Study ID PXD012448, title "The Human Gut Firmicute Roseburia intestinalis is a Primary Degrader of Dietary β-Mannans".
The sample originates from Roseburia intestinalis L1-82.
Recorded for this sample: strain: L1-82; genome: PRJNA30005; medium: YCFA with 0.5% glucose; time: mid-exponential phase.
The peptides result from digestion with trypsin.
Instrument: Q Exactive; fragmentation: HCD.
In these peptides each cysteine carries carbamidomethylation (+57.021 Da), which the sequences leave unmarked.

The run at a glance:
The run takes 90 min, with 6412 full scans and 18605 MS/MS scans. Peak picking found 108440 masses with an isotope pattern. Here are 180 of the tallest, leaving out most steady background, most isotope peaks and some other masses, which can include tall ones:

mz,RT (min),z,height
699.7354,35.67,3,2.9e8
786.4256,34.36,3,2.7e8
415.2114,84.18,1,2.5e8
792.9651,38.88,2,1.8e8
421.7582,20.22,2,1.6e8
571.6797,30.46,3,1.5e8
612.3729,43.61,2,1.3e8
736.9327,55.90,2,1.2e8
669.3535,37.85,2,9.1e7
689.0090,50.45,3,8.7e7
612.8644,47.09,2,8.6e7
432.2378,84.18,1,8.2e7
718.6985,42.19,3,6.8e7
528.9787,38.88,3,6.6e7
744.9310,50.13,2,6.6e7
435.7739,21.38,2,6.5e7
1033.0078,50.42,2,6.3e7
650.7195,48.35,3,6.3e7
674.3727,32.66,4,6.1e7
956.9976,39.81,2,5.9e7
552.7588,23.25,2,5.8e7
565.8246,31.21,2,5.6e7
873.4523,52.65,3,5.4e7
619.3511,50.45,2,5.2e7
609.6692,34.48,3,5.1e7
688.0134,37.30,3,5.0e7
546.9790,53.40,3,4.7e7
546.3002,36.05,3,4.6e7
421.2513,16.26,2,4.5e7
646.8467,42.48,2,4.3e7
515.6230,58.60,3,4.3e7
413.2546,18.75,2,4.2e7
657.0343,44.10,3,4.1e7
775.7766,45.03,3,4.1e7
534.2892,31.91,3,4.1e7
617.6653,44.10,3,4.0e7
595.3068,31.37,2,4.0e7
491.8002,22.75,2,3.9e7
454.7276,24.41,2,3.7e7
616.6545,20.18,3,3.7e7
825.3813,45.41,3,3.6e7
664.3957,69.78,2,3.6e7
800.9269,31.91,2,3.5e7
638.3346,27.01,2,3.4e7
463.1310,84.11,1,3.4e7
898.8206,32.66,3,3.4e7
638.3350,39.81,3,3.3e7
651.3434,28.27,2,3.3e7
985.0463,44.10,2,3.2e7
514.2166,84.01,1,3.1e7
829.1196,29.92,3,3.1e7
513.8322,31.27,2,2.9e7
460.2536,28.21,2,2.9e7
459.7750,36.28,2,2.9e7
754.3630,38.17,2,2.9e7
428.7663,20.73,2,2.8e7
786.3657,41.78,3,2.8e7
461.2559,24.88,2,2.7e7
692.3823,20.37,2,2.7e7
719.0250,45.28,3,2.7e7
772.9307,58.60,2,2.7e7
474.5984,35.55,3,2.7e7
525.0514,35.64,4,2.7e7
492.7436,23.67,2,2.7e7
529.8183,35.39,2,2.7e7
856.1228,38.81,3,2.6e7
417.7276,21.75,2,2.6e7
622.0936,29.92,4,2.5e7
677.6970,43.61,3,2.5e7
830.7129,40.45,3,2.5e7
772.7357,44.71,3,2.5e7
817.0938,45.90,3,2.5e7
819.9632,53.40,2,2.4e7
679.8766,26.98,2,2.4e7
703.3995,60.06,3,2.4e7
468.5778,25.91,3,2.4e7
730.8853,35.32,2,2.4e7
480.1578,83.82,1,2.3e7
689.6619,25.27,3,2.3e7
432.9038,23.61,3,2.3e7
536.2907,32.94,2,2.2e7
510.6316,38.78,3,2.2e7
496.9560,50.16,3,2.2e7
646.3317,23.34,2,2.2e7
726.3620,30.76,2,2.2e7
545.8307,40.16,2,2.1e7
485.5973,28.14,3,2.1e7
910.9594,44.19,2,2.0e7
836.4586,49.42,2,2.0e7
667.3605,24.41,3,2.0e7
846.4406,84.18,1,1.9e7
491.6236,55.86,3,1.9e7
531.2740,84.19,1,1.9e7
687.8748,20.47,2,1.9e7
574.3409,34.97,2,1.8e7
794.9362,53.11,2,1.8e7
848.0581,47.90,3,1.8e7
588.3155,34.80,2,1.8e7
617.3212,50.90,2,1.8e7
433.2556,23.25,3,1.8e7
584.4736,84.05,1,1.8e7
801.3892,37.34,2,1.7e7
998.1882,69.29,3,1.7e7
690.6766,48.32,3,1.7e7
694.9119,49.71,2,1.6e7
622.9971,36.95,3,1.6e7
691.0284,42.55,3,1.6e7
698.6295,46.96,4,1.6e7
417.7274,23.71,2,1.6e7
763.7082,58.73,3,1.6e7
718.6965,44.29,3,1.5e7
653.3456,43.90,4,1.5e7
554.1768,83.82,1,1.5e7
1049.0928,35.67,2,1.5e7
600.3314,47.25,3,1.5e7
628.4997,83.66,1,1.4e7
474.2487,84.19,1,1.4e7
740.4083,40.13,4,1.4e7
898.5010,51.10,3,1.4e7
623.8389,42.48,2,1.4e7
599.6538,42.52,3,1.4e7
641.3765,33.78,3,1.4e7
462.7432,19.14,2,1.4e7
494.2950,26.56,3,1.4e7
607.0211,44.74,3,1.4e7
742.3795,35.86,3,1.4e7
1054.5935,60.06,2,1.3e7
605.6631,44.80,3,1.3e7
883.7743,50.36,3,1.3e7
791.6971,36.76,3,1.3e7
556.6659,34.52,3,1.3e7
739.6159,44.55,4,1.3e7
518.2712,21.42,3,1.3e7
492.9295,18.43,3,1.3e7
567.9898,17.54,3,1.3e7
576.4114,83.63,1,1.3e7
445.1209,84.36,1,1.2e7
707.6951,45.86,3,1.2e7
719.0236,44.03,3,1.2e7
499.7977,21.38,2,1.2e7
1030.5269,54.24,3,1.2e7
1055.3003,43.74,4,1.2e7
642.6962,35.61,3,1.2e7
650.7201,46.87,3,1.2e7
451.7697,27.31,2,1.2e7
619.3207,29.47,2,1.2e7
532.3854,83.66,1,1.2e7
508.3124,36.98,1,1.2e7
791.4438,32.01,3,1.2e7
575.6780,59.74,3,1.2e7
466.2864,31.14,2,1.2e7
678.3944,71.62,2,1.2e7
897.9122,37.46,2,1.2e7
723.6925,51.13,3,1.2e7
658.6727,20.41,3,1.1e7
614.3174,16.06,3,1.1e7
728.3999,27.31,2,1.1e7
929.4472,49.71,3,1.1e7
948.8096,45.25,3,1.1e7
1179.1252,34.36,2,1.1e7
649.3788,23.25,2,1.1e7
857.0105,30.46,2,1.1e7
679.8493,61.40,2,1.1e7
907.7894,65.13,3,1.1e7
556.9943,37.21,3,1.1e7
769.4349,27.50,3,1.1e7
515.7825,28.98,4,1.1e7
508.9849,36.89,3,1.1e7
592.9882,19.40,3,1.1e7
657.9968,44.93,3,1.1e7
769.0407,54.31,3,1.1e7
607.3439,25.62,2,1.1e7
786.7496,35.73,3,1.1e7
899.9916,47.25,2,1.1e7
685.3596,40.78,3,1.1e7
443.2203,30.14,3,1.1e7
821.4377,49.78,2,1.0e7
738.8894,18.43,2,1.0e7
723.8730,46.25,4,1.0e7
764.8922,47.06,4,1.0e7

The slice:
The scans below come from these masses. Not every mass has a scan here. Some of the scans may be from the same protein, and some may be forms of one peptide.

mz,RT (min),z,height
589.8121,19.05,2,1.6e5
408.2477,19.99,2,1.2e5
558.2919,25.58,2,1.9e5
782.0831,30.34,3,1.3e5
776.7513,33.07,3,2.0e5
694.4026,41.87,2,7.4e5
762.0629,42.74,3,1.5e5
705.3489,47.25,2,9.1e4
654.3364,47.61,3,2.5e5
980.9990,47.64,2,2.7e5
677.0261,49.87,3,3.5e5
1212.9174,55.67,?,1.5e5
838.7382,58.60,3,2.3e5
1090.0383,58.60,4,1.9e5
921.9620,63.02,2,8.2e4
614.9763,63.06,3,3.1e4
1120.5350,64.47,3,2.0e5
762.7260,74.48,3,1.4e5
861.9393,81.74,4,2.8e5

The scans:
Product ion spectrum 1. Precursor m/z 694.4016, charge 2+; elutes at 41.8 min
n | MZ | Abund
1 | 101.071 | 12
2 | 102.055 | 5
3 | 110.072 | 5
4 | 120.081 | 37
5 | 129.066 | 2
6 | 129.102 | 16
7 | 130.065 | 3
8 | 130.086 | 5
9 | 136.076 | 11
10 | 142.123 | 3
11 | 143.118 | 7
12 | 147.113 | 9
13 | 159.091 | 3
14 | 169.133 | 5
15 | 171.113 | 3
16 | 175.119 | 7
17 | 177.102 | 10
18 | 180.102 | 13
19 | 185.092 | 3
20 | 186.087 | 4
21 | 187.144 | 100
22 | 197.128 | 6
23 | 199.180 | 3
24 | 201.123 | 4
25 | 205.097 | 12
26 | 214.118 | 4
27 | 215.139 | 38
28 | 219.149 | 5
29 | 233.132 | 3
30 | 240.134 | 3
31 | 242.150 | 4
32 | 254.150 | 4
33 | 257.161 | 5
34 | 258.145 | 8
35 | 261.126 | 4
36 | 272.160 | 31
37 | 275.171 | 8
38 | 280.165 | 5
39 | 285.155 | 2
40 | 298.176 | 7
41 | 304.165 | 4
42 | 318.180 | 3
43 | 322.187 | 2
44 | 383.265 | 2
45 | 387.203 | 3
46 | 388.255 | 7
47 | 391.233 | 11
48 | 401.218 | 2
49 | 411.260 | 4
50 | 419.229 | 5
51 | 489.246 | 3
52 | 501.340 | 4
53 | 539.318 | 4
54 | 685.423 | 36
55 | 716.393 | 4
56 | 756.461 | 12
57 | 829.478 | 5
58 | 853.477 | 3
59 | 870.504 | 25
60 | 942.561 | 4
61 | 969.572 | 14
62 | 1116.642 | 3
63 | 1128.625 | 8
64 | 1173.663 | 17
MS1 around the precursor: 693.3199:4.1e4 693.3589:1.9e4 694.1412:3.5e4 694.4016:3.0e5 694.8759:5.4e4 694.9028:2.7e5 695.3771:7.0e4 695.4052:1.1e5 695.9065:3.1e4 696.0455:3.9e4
Peak annotations: {"101.07": "imm Q", "120.08": "imm F", "129.10": "y1-H2O", "130.09": "y1-NH3", "143.12": "int(LG-CO)", "147.11": "y1", "171.11": "int(LG)", "177.10": "int(GF-CO)", "185.09": "int(PS)", "186.09": "int(NA)", "187.14": "a2", "197.13": "b2-H2O", "201.12": "int(SL)", "205.10": "int(GF)", "214.12": "int(VN)", "215.14": "b2", "242.15": "int(LQ)", "254.15": "b3-H2O", "257.16": "y2-H2O", "258.15": "y2-NH3", "272.16": "b3", "275.17": "y2", "280.17": "int(PSL-H2O)", "285.16": "int(VNA)", "298.18": "int(PSL)", "304.17": "int(GFV)", "318.18": "int(LGF)", "388.26": "y3", "391.23": "a4", "401.22": "b4-H2O", "411.26": "int(PSLL)", "419.23": "b4", "501.34": "y4", "539.32": "int(PSLLQ)", "685.42": "y6", "756.46": "y7", "853.48": "y8-NH3", "870.50": "y8", "969.57": "y9", "1116.64": "y10", "1173.66": "y11"}
Hits:
  TLGFVNAPSLLQK | 0.65
  TLGFVNAPSLIQK | 0.30
Leucine and isoleucine cannot be told apart here.
Protein: Aminotransferase (aspC_2, C7G5F8)
Probable second peptide in the scan: LM[Oxidation]GEILLEVAER, 2+, precursor 694.88. Ions: y1 175.12, b2 261.13, y6 716.39, y7 829.48, y8 942.56, y10 1128.63

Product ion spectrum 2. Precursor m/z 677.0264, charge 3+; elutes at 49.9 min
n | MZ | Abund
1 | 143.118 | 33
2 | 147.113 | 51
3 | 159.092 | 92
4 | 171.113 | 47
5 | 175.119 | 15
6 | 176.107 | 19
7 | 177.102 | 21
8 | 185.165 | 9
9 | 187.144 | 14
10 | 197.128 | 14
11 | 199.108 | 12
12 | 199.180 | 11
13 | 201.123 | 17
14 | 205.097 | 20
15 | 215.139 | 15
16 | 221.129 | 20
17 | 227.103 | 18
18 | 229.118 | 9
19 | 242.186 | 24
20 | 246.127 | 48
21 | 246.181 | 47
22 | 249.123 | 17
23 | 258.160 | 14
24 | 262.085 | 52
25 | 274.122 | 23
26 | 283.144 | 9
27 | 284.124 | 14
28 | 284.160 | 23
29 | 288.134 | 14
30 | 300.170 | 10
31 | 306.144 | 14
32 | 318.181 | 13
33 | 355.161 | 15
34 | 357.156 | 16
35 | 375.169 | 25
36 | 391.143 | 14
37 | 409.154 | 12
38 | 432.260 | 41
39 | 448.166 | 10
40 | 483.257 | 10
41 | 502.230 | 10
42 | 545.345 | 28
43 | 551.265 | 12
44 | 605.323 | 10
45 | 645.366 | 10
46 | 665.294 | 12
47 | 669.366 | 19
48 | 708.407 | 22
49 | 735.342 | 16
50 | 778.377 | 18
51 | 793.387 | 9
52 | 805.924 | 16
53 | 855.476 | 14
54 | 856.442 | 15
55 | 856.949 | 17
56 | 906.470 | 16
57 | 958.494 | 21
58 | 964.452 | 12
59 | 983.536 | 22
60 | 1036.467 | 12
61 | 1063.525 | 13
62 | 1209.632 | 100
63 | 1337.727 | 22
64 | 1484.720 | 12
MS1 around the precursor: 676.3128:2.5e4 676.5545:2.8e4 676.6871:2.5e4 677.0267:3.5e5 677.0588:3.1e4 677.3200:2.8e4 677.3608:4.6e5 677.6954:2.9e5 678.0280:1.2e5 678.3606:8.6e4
Peak annotations: {"143.12": "a2", "147.11": "y1", "159.09": "imm W", "171.11": "b2", "177.10": "int(GF-CO)", "199.11": "int(PE-CO)", "205.10": "int(GF)", "221.13": "int(FT-CO)", "227.10": "int(PE)", "242.19": "int(IK)", "246.13": "int(CI-CO)", "246.18": "y2", "249.12": "int(FT)", "262.09": "int(TC)", "274.12": "int(CI)", "284.12": "int(PEG)", "288.13": "int(GFT-H2O)", "300.17": "b3-H2O", "306.14": "int(GFT)", "318.18": "b3", "355.16": "int(PEGA)", "357.16": "int(TCI-H2O)", "375.17": "int(TCI)", "391.14": "int(FTC-H2O)", "409.15": "int(FTC)", "432.26": "y3", "502.23": "int(PEGAF)", "545.35": "y4", "605.32": "y10²⁺", "665.29": "int(PEGAFY)", "669.37": "y11²⁺", "708.41": "y5", "805.92": "y13²⁺", "855.48": "y6", "856.44": "y14²⁺", "856.95": "y14²⁺ M+1", "958.49": "y16²⁺", "983.54": "y8", "1209.63": "y10", "1337.73": "y11", "1484.72": "b13"}
Hits:
  LGFTCIKPEGAFYLWVK | 0.99
Protein: Aminotransferase (aspC_2, C7G5F8)

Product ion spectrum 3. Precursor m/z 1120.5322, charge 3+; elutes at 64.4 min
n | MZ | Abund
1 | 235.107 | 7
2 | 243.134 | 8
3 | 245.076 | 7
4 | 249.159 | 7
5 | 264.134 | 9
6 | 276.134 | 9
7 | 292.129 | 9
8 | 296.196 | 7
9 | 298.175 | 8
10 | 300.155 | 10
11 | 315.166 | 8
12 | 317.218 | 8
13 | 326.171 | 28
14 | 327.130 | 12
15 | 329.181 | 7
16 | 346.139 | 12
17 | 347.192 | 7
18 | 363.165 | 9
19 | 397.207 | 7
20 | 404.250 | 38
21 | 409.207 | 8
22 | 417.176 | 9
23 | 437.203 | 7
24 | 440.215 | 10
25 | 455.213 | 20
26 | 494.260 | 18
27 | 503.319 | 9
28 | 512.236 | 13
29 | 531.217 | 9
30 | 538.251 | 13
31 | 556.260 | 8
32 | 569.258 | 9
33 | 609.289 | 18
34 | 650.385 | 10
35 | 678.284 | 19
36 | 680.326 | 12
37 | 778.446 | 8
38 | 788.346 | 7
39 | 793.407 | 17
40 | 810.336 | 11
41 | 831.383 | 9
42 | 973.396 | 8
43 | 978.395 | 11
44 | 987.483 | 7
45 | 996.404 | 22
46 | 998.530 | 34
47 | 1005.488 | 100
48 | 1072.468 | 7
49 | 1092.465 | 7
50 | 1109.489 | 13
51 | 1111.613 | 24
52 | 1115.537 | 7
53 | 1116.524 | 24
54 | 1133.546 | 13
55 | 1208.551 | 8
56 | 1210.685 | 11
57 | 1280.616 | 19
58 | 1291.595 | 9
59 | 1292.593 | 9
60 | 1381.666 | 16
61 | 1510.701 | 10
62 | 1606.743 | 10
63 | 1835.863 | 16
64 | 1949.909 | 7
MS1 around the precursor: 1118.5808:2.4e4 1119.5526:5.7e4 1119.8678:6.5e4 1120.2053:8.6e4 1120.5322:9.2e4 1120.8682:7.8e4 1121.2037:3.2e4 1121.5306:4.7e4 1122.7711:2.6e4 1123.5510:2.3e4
Peak annotations: {"235.11": "int(YA)", "243.13": "int(LE)", "264.13": "a2", "276.13": "int(FQ)", "292.13": "b2", "300.16": "int(ADI)", "315.17": "int(TVN)", "326.17": "int(PDL)", "327.13": "int(NPD)", "329.18": "y3-H2O", "346.14": "b3-NH3", "347.19": "y3", "363.17": "b3", "397.21": "y7²⁺", "417.18": "b4-NH3", "440.22": "int(NPDL)", "455.21": "int(PDLE)", "494.26": "y4", "512.24": "int(PDLAD)", "531.22": "b5-NH3", "556.26": "int(PDLET)", "609.29": "y5", "678.28": "b6-NH3", "680.33": "y6", "793.41": "y7", "810.34": "b7", "978.40": "b9-H2O", "987.48": "y9-H2O", "996.40": "b9", "1005.49": "y9", "1092.47": "b10-NH3", "1109.49": "b10", "1115.54": "y10-H2O", "1116.52": "y10-NH3", "1133.55": "y10", "1208.55": "b11", "1280.62": "y11", "1291.60": "b12-H2O", "1292.59": "b12-H2O M+1", "1381.67": "y12", "1510.70": "y13", "1835.86": "y16", "1949.91": "y17"}
Hits:
  QYAANFDADIVTVNPDLETFQPDLADFEAK isolated at M+2 | 0.85
  QYAANFDADIVTVN[Deamidated]PDLETFQPDLADFEAK isolated at M+1 | 0.15
The extra dalton could be deamidation or an isotope peak.
Protein: Aminotransferase (aspC_2, C7G5F8)

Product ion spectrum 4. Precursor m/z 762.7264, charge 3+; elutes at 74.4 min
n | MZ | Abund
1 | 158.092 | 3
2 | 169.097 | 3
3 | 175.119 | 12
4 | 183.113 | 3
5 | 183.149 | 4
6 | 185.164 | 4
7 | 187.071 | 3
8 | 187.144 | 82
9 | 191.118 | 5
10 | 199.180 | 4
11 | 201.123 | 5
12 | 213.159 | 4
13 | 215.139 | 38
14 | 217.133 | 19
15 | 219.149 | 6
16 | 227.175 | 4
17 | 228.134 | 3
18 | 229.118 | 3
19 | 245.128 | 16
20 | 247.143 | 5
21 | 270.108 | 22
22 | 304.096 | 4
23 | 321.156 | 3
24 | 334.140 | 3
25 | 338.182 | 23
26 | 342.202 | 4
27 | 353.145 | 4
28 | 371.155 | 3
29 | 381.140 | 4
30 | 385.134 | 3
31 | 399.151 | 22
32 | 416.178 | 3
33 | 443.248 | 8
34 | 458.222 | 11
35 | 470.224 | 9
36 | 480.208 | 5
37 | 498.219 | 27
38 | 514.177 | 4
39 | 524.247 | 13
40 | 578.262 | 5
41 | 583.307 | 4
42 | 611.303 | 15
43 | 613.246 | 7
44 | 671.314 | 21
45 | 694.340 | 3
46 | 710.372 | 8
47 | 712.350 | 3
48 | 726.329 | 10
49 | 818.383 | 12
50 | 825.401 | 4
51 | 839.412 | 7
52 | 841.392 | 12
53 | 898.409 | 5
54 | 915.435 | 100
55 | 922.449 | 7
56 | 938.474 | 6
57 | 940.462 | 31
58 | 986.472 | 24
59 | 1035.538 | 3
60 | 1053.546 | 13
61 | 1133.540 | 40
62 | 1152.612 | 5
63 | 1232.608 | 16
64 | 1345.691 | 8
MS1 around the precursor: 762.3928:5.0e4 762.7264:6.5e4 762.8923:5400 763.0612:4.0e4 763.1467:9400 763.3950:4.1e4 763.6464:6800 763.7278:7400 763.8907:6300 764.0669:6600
Peak annotations: {"158.09": "y1-NH3", "169.10": "int(AP)", "175.12": "y1", "185.16": "int(VI-CO)", "187.07": "int(GE)", "187.14": "a2", "199.18": "int(IL-CO)", "201.12": "int(LD-CO)", "213.16": "int(VI)", "215.14": "b2", "217.13": "int(PF-CO)", "219.15": "int(VF-CO)", "227.18": "int(IL)", "229.12": "int(LD)", "245.13": "int(PF)", "247.14": "int(VF)", "270.11": "int(DPG)", "321.16": "y2-NH3", "334.14": "int(FGE)", "338.18": "y2", "342.20": "int(ILD)", "385.13": "int(DPGD)", "399.15": "int(PGDE)", "443.25": "b4", "458.22": "y7²⁺", "498.22": "int(PGDEV)", "524.25": "y4", "578.26": "int(PFFGE)", "611.30": "int(PGDEVI)", "671.31": "y5", "694.34": "b7-H2O", "712.35": "b7", "818.38": "y6", "841.39": "b8", "898.41": "y7-NH3", "915.44": "y7", "922.45": "b9-H2O", "940.46": "b9", "986.47": "y8", "1035.54": "b10-H2O", "1053.55": "b10", "1133.54": "y9", "1152.61": "b11", "1232.61": "y10", "1345.69": "y11"}
Hits:
  TILDPGDEVIVFAPFFGEYR isolated at M+1 | 0.99
Protein: Aminotransferase (aspC_2, C7G5F8)

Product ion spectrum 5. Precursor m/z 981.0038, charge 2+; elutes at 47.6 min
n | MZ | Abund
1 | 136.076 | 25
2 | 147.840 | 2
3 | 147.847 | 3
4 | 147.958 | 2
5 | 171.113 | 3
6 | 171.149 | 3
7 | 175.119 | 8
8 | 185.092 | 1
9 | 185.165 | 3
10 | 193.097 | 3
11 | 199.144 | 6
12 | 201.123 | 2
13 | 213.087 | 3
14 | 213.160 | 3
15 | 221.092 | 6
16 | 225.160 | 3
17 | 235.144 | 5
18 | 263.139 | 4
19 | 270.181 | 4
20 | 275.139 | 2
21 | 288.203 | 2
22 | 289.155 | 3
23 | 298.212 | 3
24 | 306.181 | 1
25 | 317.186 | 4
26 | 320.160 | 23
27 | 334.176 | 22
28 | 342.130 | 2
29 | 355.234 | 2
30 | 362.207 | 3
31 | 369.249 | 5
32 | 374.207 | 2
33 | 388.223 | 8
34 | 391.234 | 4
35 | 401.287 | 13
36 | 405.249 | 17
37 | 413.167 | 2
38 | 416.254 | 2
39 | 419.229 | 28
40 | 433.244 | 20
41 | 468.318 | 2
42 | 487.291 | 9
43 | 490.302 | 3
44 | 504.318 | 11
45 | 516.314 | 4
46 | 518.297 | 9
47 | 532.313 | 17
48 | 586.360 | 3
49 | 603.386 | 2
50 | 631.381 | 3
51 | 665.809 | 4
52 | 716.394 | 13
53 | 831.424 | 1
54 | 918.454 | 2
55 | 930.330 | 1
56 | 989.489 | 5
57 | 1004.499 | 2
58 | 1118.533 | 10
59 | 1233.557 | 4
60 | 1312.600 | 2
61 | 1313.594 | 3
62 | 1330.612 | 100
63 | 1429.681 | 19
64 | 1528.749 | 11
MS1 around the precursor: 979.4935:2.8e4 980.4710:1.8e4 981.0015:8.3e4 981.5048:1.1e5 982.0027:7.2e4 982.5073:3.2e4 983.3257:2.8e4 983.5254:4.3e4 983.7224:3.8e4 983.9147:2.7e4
Peak annotations: {"136.08": "imm Y", "171.11": "b2", "171.15": "int(VV-CO)", "175.12": "y1", "185.09": "int(PD-CO)", "193.10": "int(GY-CO)", "199.14": "int(VV)", "213.09": "int(PD)", "221.09": "int(GY)", "235.14": "int(YV-CO)", "263.14": "int(YV)", "288.20": "y2", "298.21": "int(VVV)", "306.18": "a3", "320.16": "int(GYV)", "334.18": "b3", "342.13": "int(PDE)", "362.21": "int(YVV)", "401.29": "y3", "405.25": "a4", "413.17": "int(PDEA)", "419.23": "int(GYVV)", "433.24": "b4", "504.32": "a5", "516.31": "y4", "532.31": "b5", "603.39": "a6", "631.38": "b6", "665.81": "y12²⁺", "716.39": "y6", "831.42": "y7", "918.45": "y8", "989.49": "y9", "1118.53": "y10", "1233.56": "y11", "1312.60": "y12-H2O", "1313.59": "y12-NH3", "1330.61": "y12", "1429.68": "y13", "1528.75": "y14"}
Hits:
  IGYVVVPDEASDAEDLIR | 0.99
Protein: Aminotransferase (aspC_2, C7G5F8)

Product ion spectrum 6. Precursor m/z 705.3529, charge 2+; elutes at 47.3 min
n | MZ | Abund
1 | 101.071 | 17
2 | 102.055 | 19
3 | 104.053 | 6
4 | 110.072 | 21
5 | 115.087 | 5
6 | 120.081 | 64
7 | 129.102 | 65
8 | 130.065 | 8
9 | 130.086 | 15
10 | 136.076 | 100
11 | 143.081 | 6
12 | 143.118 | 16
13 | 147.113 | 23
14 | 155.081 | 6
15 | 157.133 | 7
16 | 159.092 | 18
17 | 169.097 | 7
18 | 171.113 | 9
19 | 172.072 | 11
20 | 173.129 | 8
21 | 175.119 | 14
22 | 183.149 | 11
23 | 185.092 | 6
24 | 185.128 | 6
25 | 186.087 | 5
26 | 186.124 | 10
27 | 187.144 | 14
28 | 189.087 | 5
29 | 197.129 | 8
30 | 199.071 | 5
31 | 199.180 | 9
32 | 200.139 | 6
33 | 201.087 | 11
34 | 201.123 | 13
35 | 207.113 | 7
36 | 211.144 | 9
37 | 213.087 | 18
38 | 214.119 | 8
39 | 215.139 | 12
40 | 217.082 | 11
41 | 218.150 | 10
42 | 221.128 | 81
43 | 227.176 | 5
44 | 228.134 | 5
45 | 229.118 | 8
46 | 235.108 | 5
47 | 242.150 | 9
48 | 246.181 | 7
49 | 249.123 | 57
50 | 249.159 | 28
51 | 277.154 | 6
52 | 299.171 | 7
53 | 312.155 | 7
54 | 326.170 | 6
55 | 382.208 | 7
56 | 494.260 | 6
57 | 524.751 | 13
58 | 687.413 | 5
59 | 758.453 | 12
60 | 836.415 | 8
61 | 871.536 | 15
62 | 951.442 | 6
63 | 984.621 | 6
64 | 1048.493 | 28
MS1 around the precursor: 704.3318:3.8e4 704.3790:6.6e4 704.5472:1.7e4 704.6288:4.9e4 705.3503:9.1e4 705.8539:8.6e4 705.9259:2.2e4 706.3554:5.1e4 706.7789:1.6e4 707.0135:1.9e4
Peak annotations: {"102.06": "imm E", "120.08": "imm F", "129.10": "y1-H2O", "130.09": "y1-NH3", "147.11": "y1", "200.14": "y2-H2O", "201.12": "y2-NH3", "218.15": "y2", "221.13": "a2", "249.12": "b2", "326.17": "int(LPD)", "494.26": "y4", "524.75": "y9²⁺", "836.42": "y7", "951.44": "y8", "1048.49": "y9"}
Hits:
  TFLPDLNDFEAK | 0.99
Protein: a variant or close relative of Aminotransferase (aspC_2, C7G5F8)

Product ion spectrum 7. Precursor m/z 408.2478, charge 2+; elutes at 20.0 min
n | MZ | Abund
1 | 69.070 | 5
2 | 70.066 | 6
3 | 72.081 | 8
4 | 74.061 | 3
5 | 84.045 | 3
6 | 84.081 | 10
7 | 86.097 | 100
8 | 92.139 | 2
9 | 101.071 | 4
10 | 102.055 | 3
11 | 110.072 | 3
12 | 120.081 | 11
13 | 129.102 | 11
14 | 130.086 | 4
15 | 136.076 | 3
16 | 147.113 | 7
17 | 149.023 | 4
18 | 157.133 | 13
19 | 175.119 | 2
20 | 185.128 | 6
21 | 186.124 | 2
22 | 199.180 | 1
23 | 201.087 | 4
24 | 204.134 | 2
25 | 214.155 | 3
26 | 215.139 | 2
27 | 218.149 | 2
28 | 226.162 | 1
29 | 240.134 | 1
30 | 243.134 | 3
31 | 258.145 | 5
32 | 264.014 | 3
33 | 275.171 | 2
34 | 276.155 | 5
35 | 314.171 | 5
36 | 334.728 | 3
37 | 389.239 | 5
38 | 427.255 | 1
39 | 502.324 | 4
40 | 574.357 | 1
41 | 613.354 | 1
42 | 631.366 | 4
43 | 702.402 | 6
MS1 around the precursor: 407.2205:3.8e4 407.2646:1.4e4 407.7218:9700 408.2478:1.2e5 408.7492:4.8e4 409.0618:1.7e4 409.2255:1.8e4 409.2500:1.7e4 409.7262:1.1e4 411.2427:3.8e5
Peak annotations: {"84.05": "imm E-H2O", "84.08": "imm K-NH3", "86.10": "imm L/I", "102.06": "imm E", "129.10": "y1-H2O", "130.09": "y1-NH3", "147.11": "y1", "157.13": "a2", "185.13": "b2", "201.09": "int(AE)", "215.14": "int(EI-CO)", "243.13": "int(EI)", "258.15": "y2-H2O", "276.16": "y2", "314.17": "b3", "389.24": "y3", "427.26": "b4", "502.32": "y4", "613.35": "y5-H2O", "631.37": "y5", "702.40": "y6"}
Hits:
  IAEILEK | 0.99
Protein: Aminotransferase (aspC_2, C7G5F8)

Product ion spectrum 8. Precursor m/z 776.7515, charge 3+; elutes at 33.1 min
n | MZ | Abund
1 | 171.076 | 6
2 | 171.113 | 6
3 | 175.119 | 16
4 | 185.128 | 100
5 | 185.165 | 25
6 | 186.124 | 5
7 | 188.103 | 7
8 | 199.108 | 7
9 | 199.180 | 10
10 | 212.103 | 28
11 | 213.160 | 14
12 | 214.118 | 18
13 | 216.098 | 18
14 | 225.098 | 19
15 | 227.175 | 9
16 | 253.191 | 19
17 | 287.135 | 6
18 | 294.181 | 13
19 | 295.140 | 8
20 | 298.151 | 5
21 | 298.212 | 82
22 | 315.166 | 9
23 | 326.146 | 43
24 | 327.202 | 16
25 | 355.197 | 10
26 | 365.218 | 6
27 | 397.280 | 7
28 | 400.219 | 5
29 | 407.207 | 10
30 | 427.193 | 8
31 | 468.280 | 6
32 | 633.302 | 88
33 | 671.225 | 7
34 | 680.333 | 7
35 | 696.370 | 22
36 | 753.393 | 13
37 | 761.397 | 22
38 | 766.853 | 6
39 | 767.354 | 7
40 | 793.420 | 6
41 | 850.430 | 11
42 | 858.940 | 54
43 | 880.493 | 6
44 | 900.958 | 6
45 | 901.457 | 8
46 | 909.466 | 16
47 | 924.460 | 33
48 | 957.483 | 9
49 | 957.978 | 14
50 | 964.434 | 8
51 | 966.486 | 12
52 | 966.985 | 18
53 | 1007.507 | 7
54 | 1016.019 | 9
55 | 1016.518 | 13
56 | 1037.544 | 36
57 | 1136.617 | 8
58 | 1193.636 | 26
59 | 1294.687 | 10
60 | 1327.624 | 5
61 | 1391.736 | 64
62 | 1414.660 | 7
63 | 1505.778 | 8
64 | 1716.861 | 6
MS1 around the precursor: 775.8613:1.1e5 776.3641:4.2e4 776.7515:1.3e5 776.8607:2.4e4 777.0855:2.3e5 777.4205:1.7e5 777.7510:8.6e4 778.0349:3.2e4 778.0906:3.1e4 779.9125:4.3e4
Peak annotations: {"171.11": "int(TP-CO)", "175.12": "y1", "185.13": "b2", "185.17": "int(IV-CO)", "186.12": "int(VN-CO)", "188.10": "int(NT-CO)", "199.11": "int(TP)", "199.18": "int(LI-CO)", "212.10": "int(PN)", "213.16": "int(IV)", "214.12": "int(VN)", "216.10": "int(NT)", "227.18": "int(LI)", "298.21": "b3", "315.17": "int(VNT)", "326.15": "int(PNN)", "327.20": "int(IVN)", "355.20": "int(KPE)", "397.28": "b4", "407.21": "y3", "427.19": "int(NTPN)", "468.28": "int(PTGVI)", "633.30": "y5", "696.37": "y12²⁺", "753.39": "y13²⁺", "761.40": "y6", "850.43": "y15-NH3²⁺", "858.94": "y15²⁺", "900.96": "y16-NH3²⁺", "901.46": "y16-NH3²⁺ M+1", "909.47": "y16²⁺", "924.46": "y7", "957.48": "y17-H2O²⁺", "957.98": "y17-NH3²⁺", "966.49": "y17²⁺", "966.99": "y17²⁺ M+1", "1007.51": "y18-NH3²⁺", "1016.02": "y18²⁺", "1016.52": "y18²⁺ M+1", "1037.54": "y8", "1136.62": "y9", "1193.64": "y10", "1294.69": "y11", "1391.74": "y12", "1505.78": "y13", "1716.86": "y15"}
Hits:
  ALIVNTPNNPTGVIYKPETMR | 0.99
Protein: Aminotransferase (aspC_2, C7G5F8)

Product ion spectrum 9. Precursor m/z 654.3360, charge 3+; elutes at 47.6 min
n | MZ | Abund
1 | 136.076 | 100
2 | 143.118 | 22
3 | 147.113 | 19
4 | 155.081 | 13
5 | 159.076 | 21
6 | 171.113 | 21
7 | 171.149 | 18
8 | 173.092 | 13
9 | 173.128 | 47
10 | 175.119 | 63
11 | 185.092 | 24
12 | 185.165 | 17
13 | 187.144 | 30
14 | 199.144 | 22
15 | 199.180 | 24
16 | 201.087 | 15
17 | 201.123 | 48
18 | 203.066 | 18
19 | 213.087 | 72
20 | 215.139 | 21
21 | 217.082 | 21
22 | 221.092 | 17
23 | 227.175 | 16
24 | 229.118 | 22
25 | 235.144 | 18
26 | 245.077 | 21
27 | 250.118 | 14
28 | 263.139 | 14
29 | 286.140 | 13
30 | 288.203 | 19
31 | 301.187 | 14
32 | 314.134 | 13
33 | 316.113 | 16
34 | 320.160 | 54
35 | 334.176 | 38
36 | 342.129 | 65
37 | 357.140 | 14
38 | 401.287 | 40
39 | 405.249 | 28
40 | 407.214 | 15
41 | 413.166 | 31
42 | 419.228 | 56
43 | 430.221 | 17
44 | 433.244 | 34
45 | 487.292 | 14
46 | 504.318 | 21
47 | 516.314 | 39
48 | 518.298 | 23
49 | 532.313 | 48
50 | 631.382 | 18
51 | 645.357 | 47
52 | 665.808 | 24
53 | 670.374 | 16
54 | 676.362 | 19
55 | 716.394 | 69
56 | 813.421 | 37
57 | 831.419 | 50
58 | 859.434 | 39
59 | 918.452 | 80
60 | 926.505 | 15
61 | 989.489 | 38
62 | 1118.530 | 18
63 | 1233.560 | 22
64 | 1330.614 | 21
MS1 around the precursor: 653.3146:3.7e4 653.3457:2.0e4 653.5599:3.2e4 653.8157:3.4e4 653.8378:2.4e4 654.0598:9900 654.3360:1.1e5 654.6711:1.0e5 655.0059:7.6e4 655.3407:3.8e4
The same neutral mass as scan 5, at another charge and at about the same time. Shared peaks include scan 5's y6, y7, y8, y9, y10, y11, y12 and y12²⁺.
Peak annotations: {"136.08": "imm Y", "143.12": "a2", "159.08": "int(AS)", "171.11": "b2", "171.15": "int(VV-CO)", "173.09": "int(EA-CO)", "175.12": "y1", "185.09": "int(PD-CO)", "199.14": "int(VV)", "199.18": "int(LI-CO)", "201.09": "int(EA)", "201.12": "int(DL-CO)", "203.07": "int(SD)", "213.09": "int(PD)", "217.08": "int(DE-CO)", "221.09": "int(GY)", "227.18": "int(LI)", "229.12": "int(DL)", "235.14": "int(YV-CO)", "245.08": "int(DE)", "263.14": "int(YV)", "288.20": "y2", "316.11": "int(DEA)", "320.16": "int(GYV)", "334.18": "b3", "342.13": "int(PDE)", "401.29": "y3", "405.25": "a4", "413.17": "int(PDEA)", "419.23": "int(GYVV)", "433.24": "b4", "504.32": "a5", "516.31": "y4", "532.31": "b5", "631.38": "b6", "645.36": "y5", "665.81": "y12²⁺", "716.39": "y6", "831.42": "y7", "918.45": "y8", "989.49": "y9", "1118.53": "y10", "1233.56": "y11", "1330.61": "y12"}
Hits:
  IGYVVVPDEASDAEDLIR | 0.99
Protein: Aminotransferase (aspC_2, C7G5F8)

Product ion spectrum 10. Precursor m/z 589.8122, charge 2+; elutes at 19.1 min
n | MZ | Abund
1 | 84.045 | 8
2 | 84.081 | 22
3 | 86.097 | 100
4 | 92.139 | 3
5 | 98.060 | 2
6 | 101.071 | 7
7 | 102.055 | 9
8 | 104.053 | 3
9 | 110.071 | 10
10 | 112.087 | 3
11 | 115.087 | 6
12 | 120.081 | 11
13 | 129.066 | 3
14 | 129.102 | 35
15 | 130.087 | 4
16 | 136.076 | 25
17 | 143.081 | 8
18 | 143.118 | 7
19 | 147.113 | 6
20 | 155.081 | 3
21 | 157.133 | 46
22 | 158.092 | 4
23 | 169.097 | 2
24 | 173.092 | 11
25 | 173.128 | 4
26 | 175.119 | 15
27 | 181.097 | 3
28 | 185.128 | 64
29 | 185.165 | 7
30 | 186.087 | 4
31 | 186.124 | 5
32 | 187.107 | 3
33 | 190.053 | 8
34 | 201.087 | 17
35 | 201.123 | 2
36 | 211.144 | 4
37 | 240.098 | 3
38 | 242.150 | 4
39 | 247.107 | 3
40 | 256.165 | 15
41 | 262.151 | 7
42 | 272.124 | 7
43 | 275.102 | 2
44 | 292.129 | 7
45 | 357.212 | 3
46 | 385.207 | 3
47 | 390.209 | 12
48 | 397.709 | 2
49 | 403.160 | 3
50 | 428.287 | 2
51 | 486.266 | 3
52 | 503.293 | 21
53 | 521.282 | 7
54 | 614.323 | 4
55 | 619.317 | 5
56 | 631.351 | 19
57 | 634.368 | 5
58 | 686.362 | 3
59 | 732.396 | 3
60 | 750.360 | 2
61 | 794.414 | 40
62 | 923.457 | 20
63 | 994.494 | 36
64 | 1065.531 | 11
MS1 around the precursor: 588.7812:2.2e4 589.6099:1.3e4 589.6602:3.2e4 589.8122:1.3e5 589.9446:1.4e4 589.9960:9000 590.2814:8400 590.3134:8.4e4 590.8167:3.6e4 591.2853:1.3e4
Peak annotations: {"84.05": "imm E-H2O", "86.10": "imm L/I", "101.07": "imm Q", "102.06": "imm E", "112.09": "imm R-NH3", "115.09": "int(AA-CO)", "136.08": "imm Y", "143.08": "int(AA)", "157.13": "a2", "158.09": "y1-NH3", "173.09": "int(AE-CO)", "175.12": "y1", "185.13": "b2", "201.09": "int(AE)", "242.15": "int(QL)", "256.17": "b3", "262.15": "y2", "272.12": "int(AAE)", "292.13": "int(YQ)", "357.21": "a4", "385.21": "b4", "390.21": "y3", "397.71": "y6²⁺", "486.27": "y4-NH3", "503.29": "y4", "614.32": "y5-NH3", "631.35": "y5", "794.41": "y6", "923.46": "y7", "994.49": "y8", "1065.53": "y9"}
Hits:
  LAAEYQLQSR | 0.99
Protein: Aminotransferase (aspC_2, C7G5F8)

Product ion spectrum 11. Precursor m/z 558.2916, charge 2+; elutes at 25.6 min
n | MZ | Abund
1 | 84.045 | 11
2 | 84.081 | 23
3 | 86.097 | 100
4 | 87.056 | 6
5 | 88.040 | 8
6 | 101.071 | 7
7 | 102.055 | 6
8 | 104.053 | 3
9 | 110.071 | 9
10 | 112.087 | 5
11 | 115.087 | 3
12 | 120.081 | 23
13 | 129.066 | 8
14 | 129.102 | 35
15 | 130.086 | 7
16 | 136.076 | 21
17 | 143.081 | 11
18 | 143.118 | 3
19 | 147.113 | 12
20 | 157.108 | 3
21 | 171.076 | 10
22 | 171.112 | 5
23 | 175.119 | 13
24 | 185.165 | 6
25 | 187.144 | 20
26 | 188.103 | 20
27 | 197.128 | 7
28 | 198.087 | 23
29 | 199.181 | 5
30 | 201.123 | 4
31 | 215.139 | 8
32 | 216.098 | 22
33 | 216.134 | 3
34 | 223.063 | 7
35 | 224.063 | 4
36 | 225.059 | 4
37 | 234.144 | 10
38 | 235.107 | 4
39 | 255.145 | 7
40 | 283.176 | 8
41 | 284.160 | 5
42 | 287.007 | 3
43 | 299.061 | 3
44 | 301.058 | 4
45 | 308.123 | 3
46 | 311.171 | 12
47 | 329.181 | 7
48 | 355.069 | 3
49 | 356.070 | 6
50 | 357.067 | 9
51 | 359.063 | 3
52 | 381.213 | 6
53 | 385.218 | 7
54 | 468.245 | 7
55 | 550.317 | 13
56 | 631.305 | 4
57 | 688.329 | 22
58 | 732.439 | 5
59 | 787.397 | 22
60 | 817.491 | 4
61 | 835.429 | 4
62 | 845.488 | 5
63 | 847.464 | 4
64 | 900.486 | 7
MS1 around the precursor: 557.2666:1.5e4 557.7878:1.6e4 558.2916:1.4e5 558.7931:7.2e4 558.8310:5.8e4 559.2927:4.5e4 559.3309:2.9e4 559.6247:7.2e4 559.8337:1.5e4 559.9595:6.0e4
Peak annotations: {"84.08": "imm K-NH3", "86.10": "imm L/I", "87.06": "a1", "120.08": "imm F", "129.10": "y1-H2O", "130.09": "y1-NH3", "136.08": "imm Y", "147.11": "y1", "187.14": "int(TI-CO)", "188.10": "a2", "197.13": "int(TI-H2O)", "198.09": "b2-H2O", "215.14": "int(TI)", "216.10": "b2", "216.13": "y2-H2O", "234.14": "y2", "235.11": "int(SF)", "308.12": "int(GYS)", "311.17": "b3-H2O", "329.18": "b3", "381.21": "y3", "468.25": "y4", "631.31": "y5", "688.33": "y6", "787.40": "y7", "900.49": "y8"}
Hits:
  NTIVGYSFSK | 0.99
Protein: Aminotransferase (aspC_2, C7G5F8)

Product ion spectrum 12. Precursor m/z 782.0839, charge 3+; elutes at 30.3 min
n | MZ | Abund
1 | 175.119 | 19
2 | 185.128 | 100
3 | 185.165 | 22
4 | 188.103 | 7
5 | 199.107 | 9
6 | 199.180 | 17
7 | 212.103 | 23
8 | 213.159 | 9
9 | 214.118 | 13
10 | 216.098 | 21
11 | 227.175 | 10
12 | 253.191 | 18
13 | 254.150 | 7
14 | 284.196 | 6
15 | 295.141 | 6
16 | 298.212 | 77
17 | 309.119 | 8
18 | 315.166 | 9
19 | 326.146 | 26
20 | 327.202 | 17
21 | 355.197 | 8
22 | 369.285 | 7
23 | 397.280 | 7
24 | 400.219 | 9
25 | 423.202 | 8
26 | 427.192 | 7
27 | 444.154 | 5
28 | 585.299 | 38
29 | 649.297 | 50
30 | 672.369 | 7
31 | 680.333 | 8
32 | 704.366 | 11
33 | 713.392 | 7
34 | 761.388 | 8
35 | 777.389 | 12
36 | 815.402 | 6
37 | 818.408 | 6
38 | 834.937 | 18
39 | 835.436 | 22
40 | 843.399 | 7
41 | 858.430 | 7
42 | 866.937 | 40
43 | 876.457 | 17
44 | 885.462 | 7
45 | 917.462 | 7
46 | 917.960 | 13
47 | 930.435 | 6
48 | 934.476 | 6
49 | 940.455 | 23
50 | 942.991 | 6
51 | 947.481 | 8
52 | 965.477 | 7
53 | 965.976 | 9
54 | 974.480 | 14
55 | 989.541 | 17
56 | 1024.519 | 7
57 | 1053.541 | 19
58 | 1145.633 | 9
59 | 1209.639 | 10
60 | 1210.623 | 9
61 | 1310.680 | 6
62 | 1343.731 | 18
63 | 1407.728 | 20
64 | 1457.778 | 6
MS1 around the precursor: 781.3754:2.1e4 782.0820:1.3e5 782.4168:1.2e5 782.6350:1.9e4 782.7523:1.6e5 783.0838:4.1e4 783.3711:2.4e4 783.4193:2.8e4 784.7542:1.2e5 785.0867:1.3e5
Against scan 8, this peptide measures about 16.00 Da heavier. Shared peaks include that scan's b2, b3, b4 and y1. Shifted by that mass: scan 8's y3 to 423.20, y5 to 649.30, y6 to 777.39, y7 to 940.46, y8 to 1053.54.
Peak annotations: {"175.12": "y1", "185.13": "b2", "185.17": "int(IV-CO)", "188.10": "int(NT-CO)", "199.11": "int(TP)", "199.18": "int(LI-CO)", "212.10": "y3²⁺", "213.16": "int(IV)", "214.12": "int(VN)", "216.10": "int(NT)", "227.18": "int(LI)", "298.21": "b3", "315.17": "int(VNT)", "326.15": "int(PNN)", "327.20": "int(IVN)", "355.20": "int(KPE)", "369.29": "a4", "397.28": "b4", "423.20": "y3", "427.19": "int(NTPN)", "585.30": "y5-CH4SO", "649.30": "y5", "672.37": "y12-CH4SO²⁺", "704.37": "y12²⁺", "713.39": "y6-CH4SO", "761.39": "y13²⁺", "777.39": "y6", "818.41": "y14²⁺", "834.94": "y15-CH4SO²⁺", "835.44": "y15-CH4SO²⁺ M+1", "858.43": "y15-NH3²⁺", "866.94": "y15²⁺", "876.46": "y7-CH4SO", "885.46": "y16-CH4SO²⁺", "917.46": "y16²⁺", "917.96": "y16²⁺ M+1", "940.46": "y7", "965.48": "y17-H2O²⁺", "965.98": "y17-NH3²⁺", "974.48": "y17²⁺", "989.54": "y8-CH4SO", "1053.54": "y8", "1145.63": "y10-CH4SO", "1209.64": "y10", "1310.68": "y11", "1343.73": "y12-CH4SO", "1407.73": "y12", "1457.78": "y13-CH4SO"}
Hits:
  ALIVNTPNNPTGVIYKPETM[Oxidation]R | 0.99
Protein: Aminotransferase (aspC_2, C7G5F8)

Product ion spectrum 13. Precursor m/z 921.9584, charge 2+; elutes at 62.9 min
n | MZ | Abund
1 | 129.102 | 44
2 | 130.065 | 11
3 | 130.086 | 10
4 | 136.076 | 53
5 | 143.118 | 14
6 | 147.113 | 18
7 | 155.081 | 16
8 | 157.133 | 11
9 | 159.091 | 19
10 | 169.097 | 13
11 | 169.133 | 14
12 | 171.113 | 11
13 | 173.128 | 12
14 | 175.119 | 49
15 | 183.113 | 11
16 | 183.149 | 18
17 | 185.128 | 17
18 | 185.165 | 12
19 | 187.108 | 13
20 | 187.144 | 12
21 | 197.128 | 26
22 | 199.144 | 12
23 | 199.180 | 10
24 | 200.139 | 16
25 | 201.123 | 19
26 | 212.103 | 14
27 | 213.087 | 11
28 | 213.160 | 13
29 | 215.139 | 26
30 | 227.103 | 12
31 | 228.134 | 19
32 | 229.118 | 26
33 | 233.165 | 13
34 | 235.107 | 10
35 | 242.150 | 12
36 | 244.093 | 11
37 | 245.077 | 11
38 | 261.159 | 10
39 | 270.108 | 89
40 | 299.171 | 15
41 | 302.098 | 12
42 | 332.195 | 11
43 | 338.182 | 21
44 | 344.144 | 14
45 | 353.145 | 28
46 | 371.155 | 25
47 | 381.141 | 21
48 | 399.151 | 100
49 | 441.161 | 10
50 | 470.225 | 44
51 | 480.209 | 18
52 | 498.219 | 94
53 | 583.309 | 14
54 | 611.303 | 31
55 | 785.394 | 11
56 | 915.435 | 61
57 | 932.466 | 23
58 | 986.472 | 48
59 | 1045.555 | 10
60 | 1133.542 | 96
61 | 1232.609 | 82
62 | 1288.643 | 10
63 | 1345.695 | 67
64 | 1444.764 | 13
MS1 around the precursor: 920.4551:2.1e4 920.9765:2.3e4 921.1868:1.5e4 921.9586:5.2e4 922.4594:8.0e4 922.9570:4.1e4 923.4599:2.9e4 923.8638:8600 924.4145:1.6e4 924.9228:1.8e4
Peak annotations: {"136.08": "imm Y", "155.08": "b2", "169.10": "int(AP)", "175.12": "y1", "185.17": "int(VI-CO)", "201.12": "int(EV-CO)", "213.16": "int(VI)", "229.12": "int(EV)", "245.08": "int(DE)", "270.11": "b3", "302.10": "int(GDE)", "338.18": "y2", "344.14": "int(DEV)", "371.16": "a4", "381.14": "b4-H2O", "399.15": "b4", "470.23": "a5", "480.21": "b5-H2O", "498.22": "b5", "583.31": "a6", "611.30": "b6", "915.44": "y7", "986.47": "y8", "1133.54": "y9", "1232.61": "y10", "1345.70": "y11", "1444.76": "y12"}
Hits:
  PGDEVIVFAPFFGEYR | 0.99
Protein: Aminotransferase (aspC_2, C7G5F8)

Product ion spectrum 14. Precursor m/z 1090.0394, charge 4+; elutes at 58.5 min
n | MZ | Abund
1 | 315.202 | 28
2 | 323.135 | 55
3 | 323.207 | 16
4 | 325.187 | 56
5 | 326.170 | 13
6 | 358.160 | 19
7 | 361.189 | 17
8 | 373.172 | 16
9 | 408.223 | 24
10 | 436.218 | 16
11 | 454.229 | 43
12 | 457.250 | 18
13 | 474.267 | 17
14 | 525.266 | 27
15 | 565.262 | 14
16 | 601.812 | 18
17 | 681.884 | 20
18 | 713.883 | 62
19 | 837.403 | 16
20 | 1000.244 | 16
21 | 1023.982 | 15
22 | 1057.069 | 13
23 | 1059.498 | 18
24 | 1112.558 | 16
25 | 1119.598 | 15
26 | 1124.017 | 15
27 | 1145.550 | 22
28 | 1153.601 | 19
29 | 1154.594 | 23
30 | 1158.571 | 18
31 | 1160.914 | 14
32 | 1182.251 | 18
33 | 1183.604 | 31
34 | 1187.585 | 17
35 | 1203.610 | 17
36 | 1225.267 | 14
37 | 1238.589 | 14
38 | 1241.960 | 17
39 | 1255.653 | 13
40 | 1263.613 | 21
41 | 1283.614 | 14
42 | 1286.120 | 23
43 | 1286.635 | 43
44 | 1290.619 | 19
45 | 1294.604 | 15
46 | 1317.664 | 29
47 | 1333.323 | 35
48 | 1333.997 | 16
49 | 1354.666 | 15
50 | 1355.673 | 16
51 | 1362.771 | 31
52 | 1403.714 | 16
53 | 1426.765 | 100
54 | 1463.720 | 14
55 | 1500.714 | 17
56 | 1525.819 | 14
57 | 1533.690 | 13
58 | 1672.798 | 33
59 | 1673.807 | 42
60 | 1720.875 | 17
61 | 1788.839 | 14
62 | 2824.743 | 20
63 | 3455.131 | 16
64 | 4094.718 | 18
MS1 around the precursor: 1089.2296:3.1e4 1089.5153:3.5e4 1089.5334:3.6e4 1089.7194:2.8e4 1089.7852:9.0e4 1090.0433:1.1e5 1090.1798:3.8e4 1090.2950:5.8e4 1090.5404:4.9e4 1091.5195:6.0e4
Peak annotations: none made
Hits: not identified

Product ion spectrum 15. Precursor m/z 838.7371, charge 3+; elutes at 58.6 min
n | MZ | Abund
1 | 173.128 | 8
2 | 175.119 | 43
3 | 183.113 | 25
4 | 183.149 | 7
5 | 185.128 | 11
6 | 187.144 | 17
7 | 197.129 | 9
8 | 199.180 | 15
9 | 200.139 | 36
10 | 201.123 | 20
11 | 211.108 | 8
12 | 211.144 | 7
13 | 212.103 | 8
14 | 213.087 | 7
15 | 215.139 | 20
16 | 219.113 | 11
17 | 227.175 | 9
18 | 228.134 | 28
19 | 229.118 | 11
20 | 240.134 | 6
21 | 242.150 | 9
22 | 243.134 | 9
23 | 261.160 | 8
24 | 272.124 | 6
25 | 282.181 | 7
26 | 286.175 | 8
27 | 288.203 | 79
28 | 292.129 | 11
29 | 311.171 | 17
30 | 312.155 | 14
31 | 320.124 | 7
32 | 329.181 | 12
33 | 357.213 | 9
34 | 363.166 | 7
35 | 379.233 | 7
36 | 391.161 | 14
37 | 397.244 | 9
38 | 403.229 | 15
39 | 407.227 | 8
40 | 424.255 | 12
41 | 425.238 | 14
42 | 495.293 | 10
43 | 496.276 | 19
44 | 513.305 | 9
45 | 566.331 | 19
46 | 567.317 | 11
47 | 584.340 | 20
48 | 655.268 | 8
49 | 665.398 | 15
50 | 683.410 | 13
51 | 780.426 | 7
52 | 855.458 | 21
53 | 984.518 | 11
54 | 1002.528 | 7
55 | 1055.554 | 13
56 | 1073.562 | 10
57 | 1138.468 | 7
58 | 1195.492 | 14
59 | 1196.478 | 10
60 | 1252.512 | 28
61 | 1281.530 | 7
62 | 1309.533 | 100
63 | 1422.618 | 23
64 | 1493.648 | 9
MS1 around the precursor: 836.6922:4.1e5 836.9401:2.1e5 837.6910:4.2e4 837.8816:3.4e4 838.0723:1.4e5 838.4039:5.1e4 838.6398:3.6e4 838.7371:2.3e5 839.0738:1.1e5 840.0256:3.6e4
Peak annotations: none made
Hits: unassigned

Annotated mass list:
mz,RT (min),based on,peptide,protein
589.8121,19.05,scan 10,LAAEYQLQSR,Aminotransferase (C7G5F8)
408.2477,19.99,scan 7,IAEILEK,Aminotransferase (C7G5F8)
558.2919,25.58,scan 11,NTIVGYSFSK,Aminotransferase (C7G5F8)
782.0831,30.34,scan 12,ALIVNTPNNPTGVIYKPETM[Oxidation]R,Aminotransferase (C7G5F8)
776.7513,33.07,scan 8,ALIVNTPNNPTGVIYKPETMR,Aminotransferase (C7G5F8)
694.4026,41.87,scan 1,TLGFVNAPSLLQK (I or L uncertain),Aminotransferase (C7G5F8)
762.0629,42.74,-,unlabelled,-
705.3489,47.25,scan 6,TFLPDLNDFEAK,a variant or close relative of Aminotransferase (C7G5F8)
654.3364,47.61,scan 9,IGYVVVPDEASDAEDLIR,Aminotransferase (C7G5F8)
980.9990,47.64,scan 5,IGYVVVPDEASDAEDLIR,Aminotransferase (C7G5F8)
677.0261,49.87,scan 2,LGFTCIKPEGAFYLWVK,Aminotransferase (C7G5F8)
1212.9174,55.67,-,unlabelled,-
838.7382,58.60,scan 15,unlabelled,-
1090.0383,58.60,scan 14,unlabelled,-
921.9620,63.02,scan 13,PGDEVIVFAPFFGEYR,Aminotransferase (C7G5F8)
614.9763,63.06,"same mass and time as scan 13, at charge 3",PGDEVIVFAPFFGEYR,Aminotransferase (C7G5F8)
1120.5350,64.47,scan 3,QYAANFDADIVTVNPDLETFQPDLADFEAK isolated at M+2,Aminotransferase (C7G5F8)
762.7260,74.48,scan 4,TILDPGDEVIVFAPFFGEYR isolated at M+1,Aminotransferase (C7G5F8)
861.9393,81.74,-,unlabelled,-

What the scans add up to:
- Scans 1, 2, 3, 4, 5, 6, 7, 8, 9, 10, 11, 12 and 13: 11 peptides of Aminotransferase (aspC_2, C7G5F8) or of its close relatives.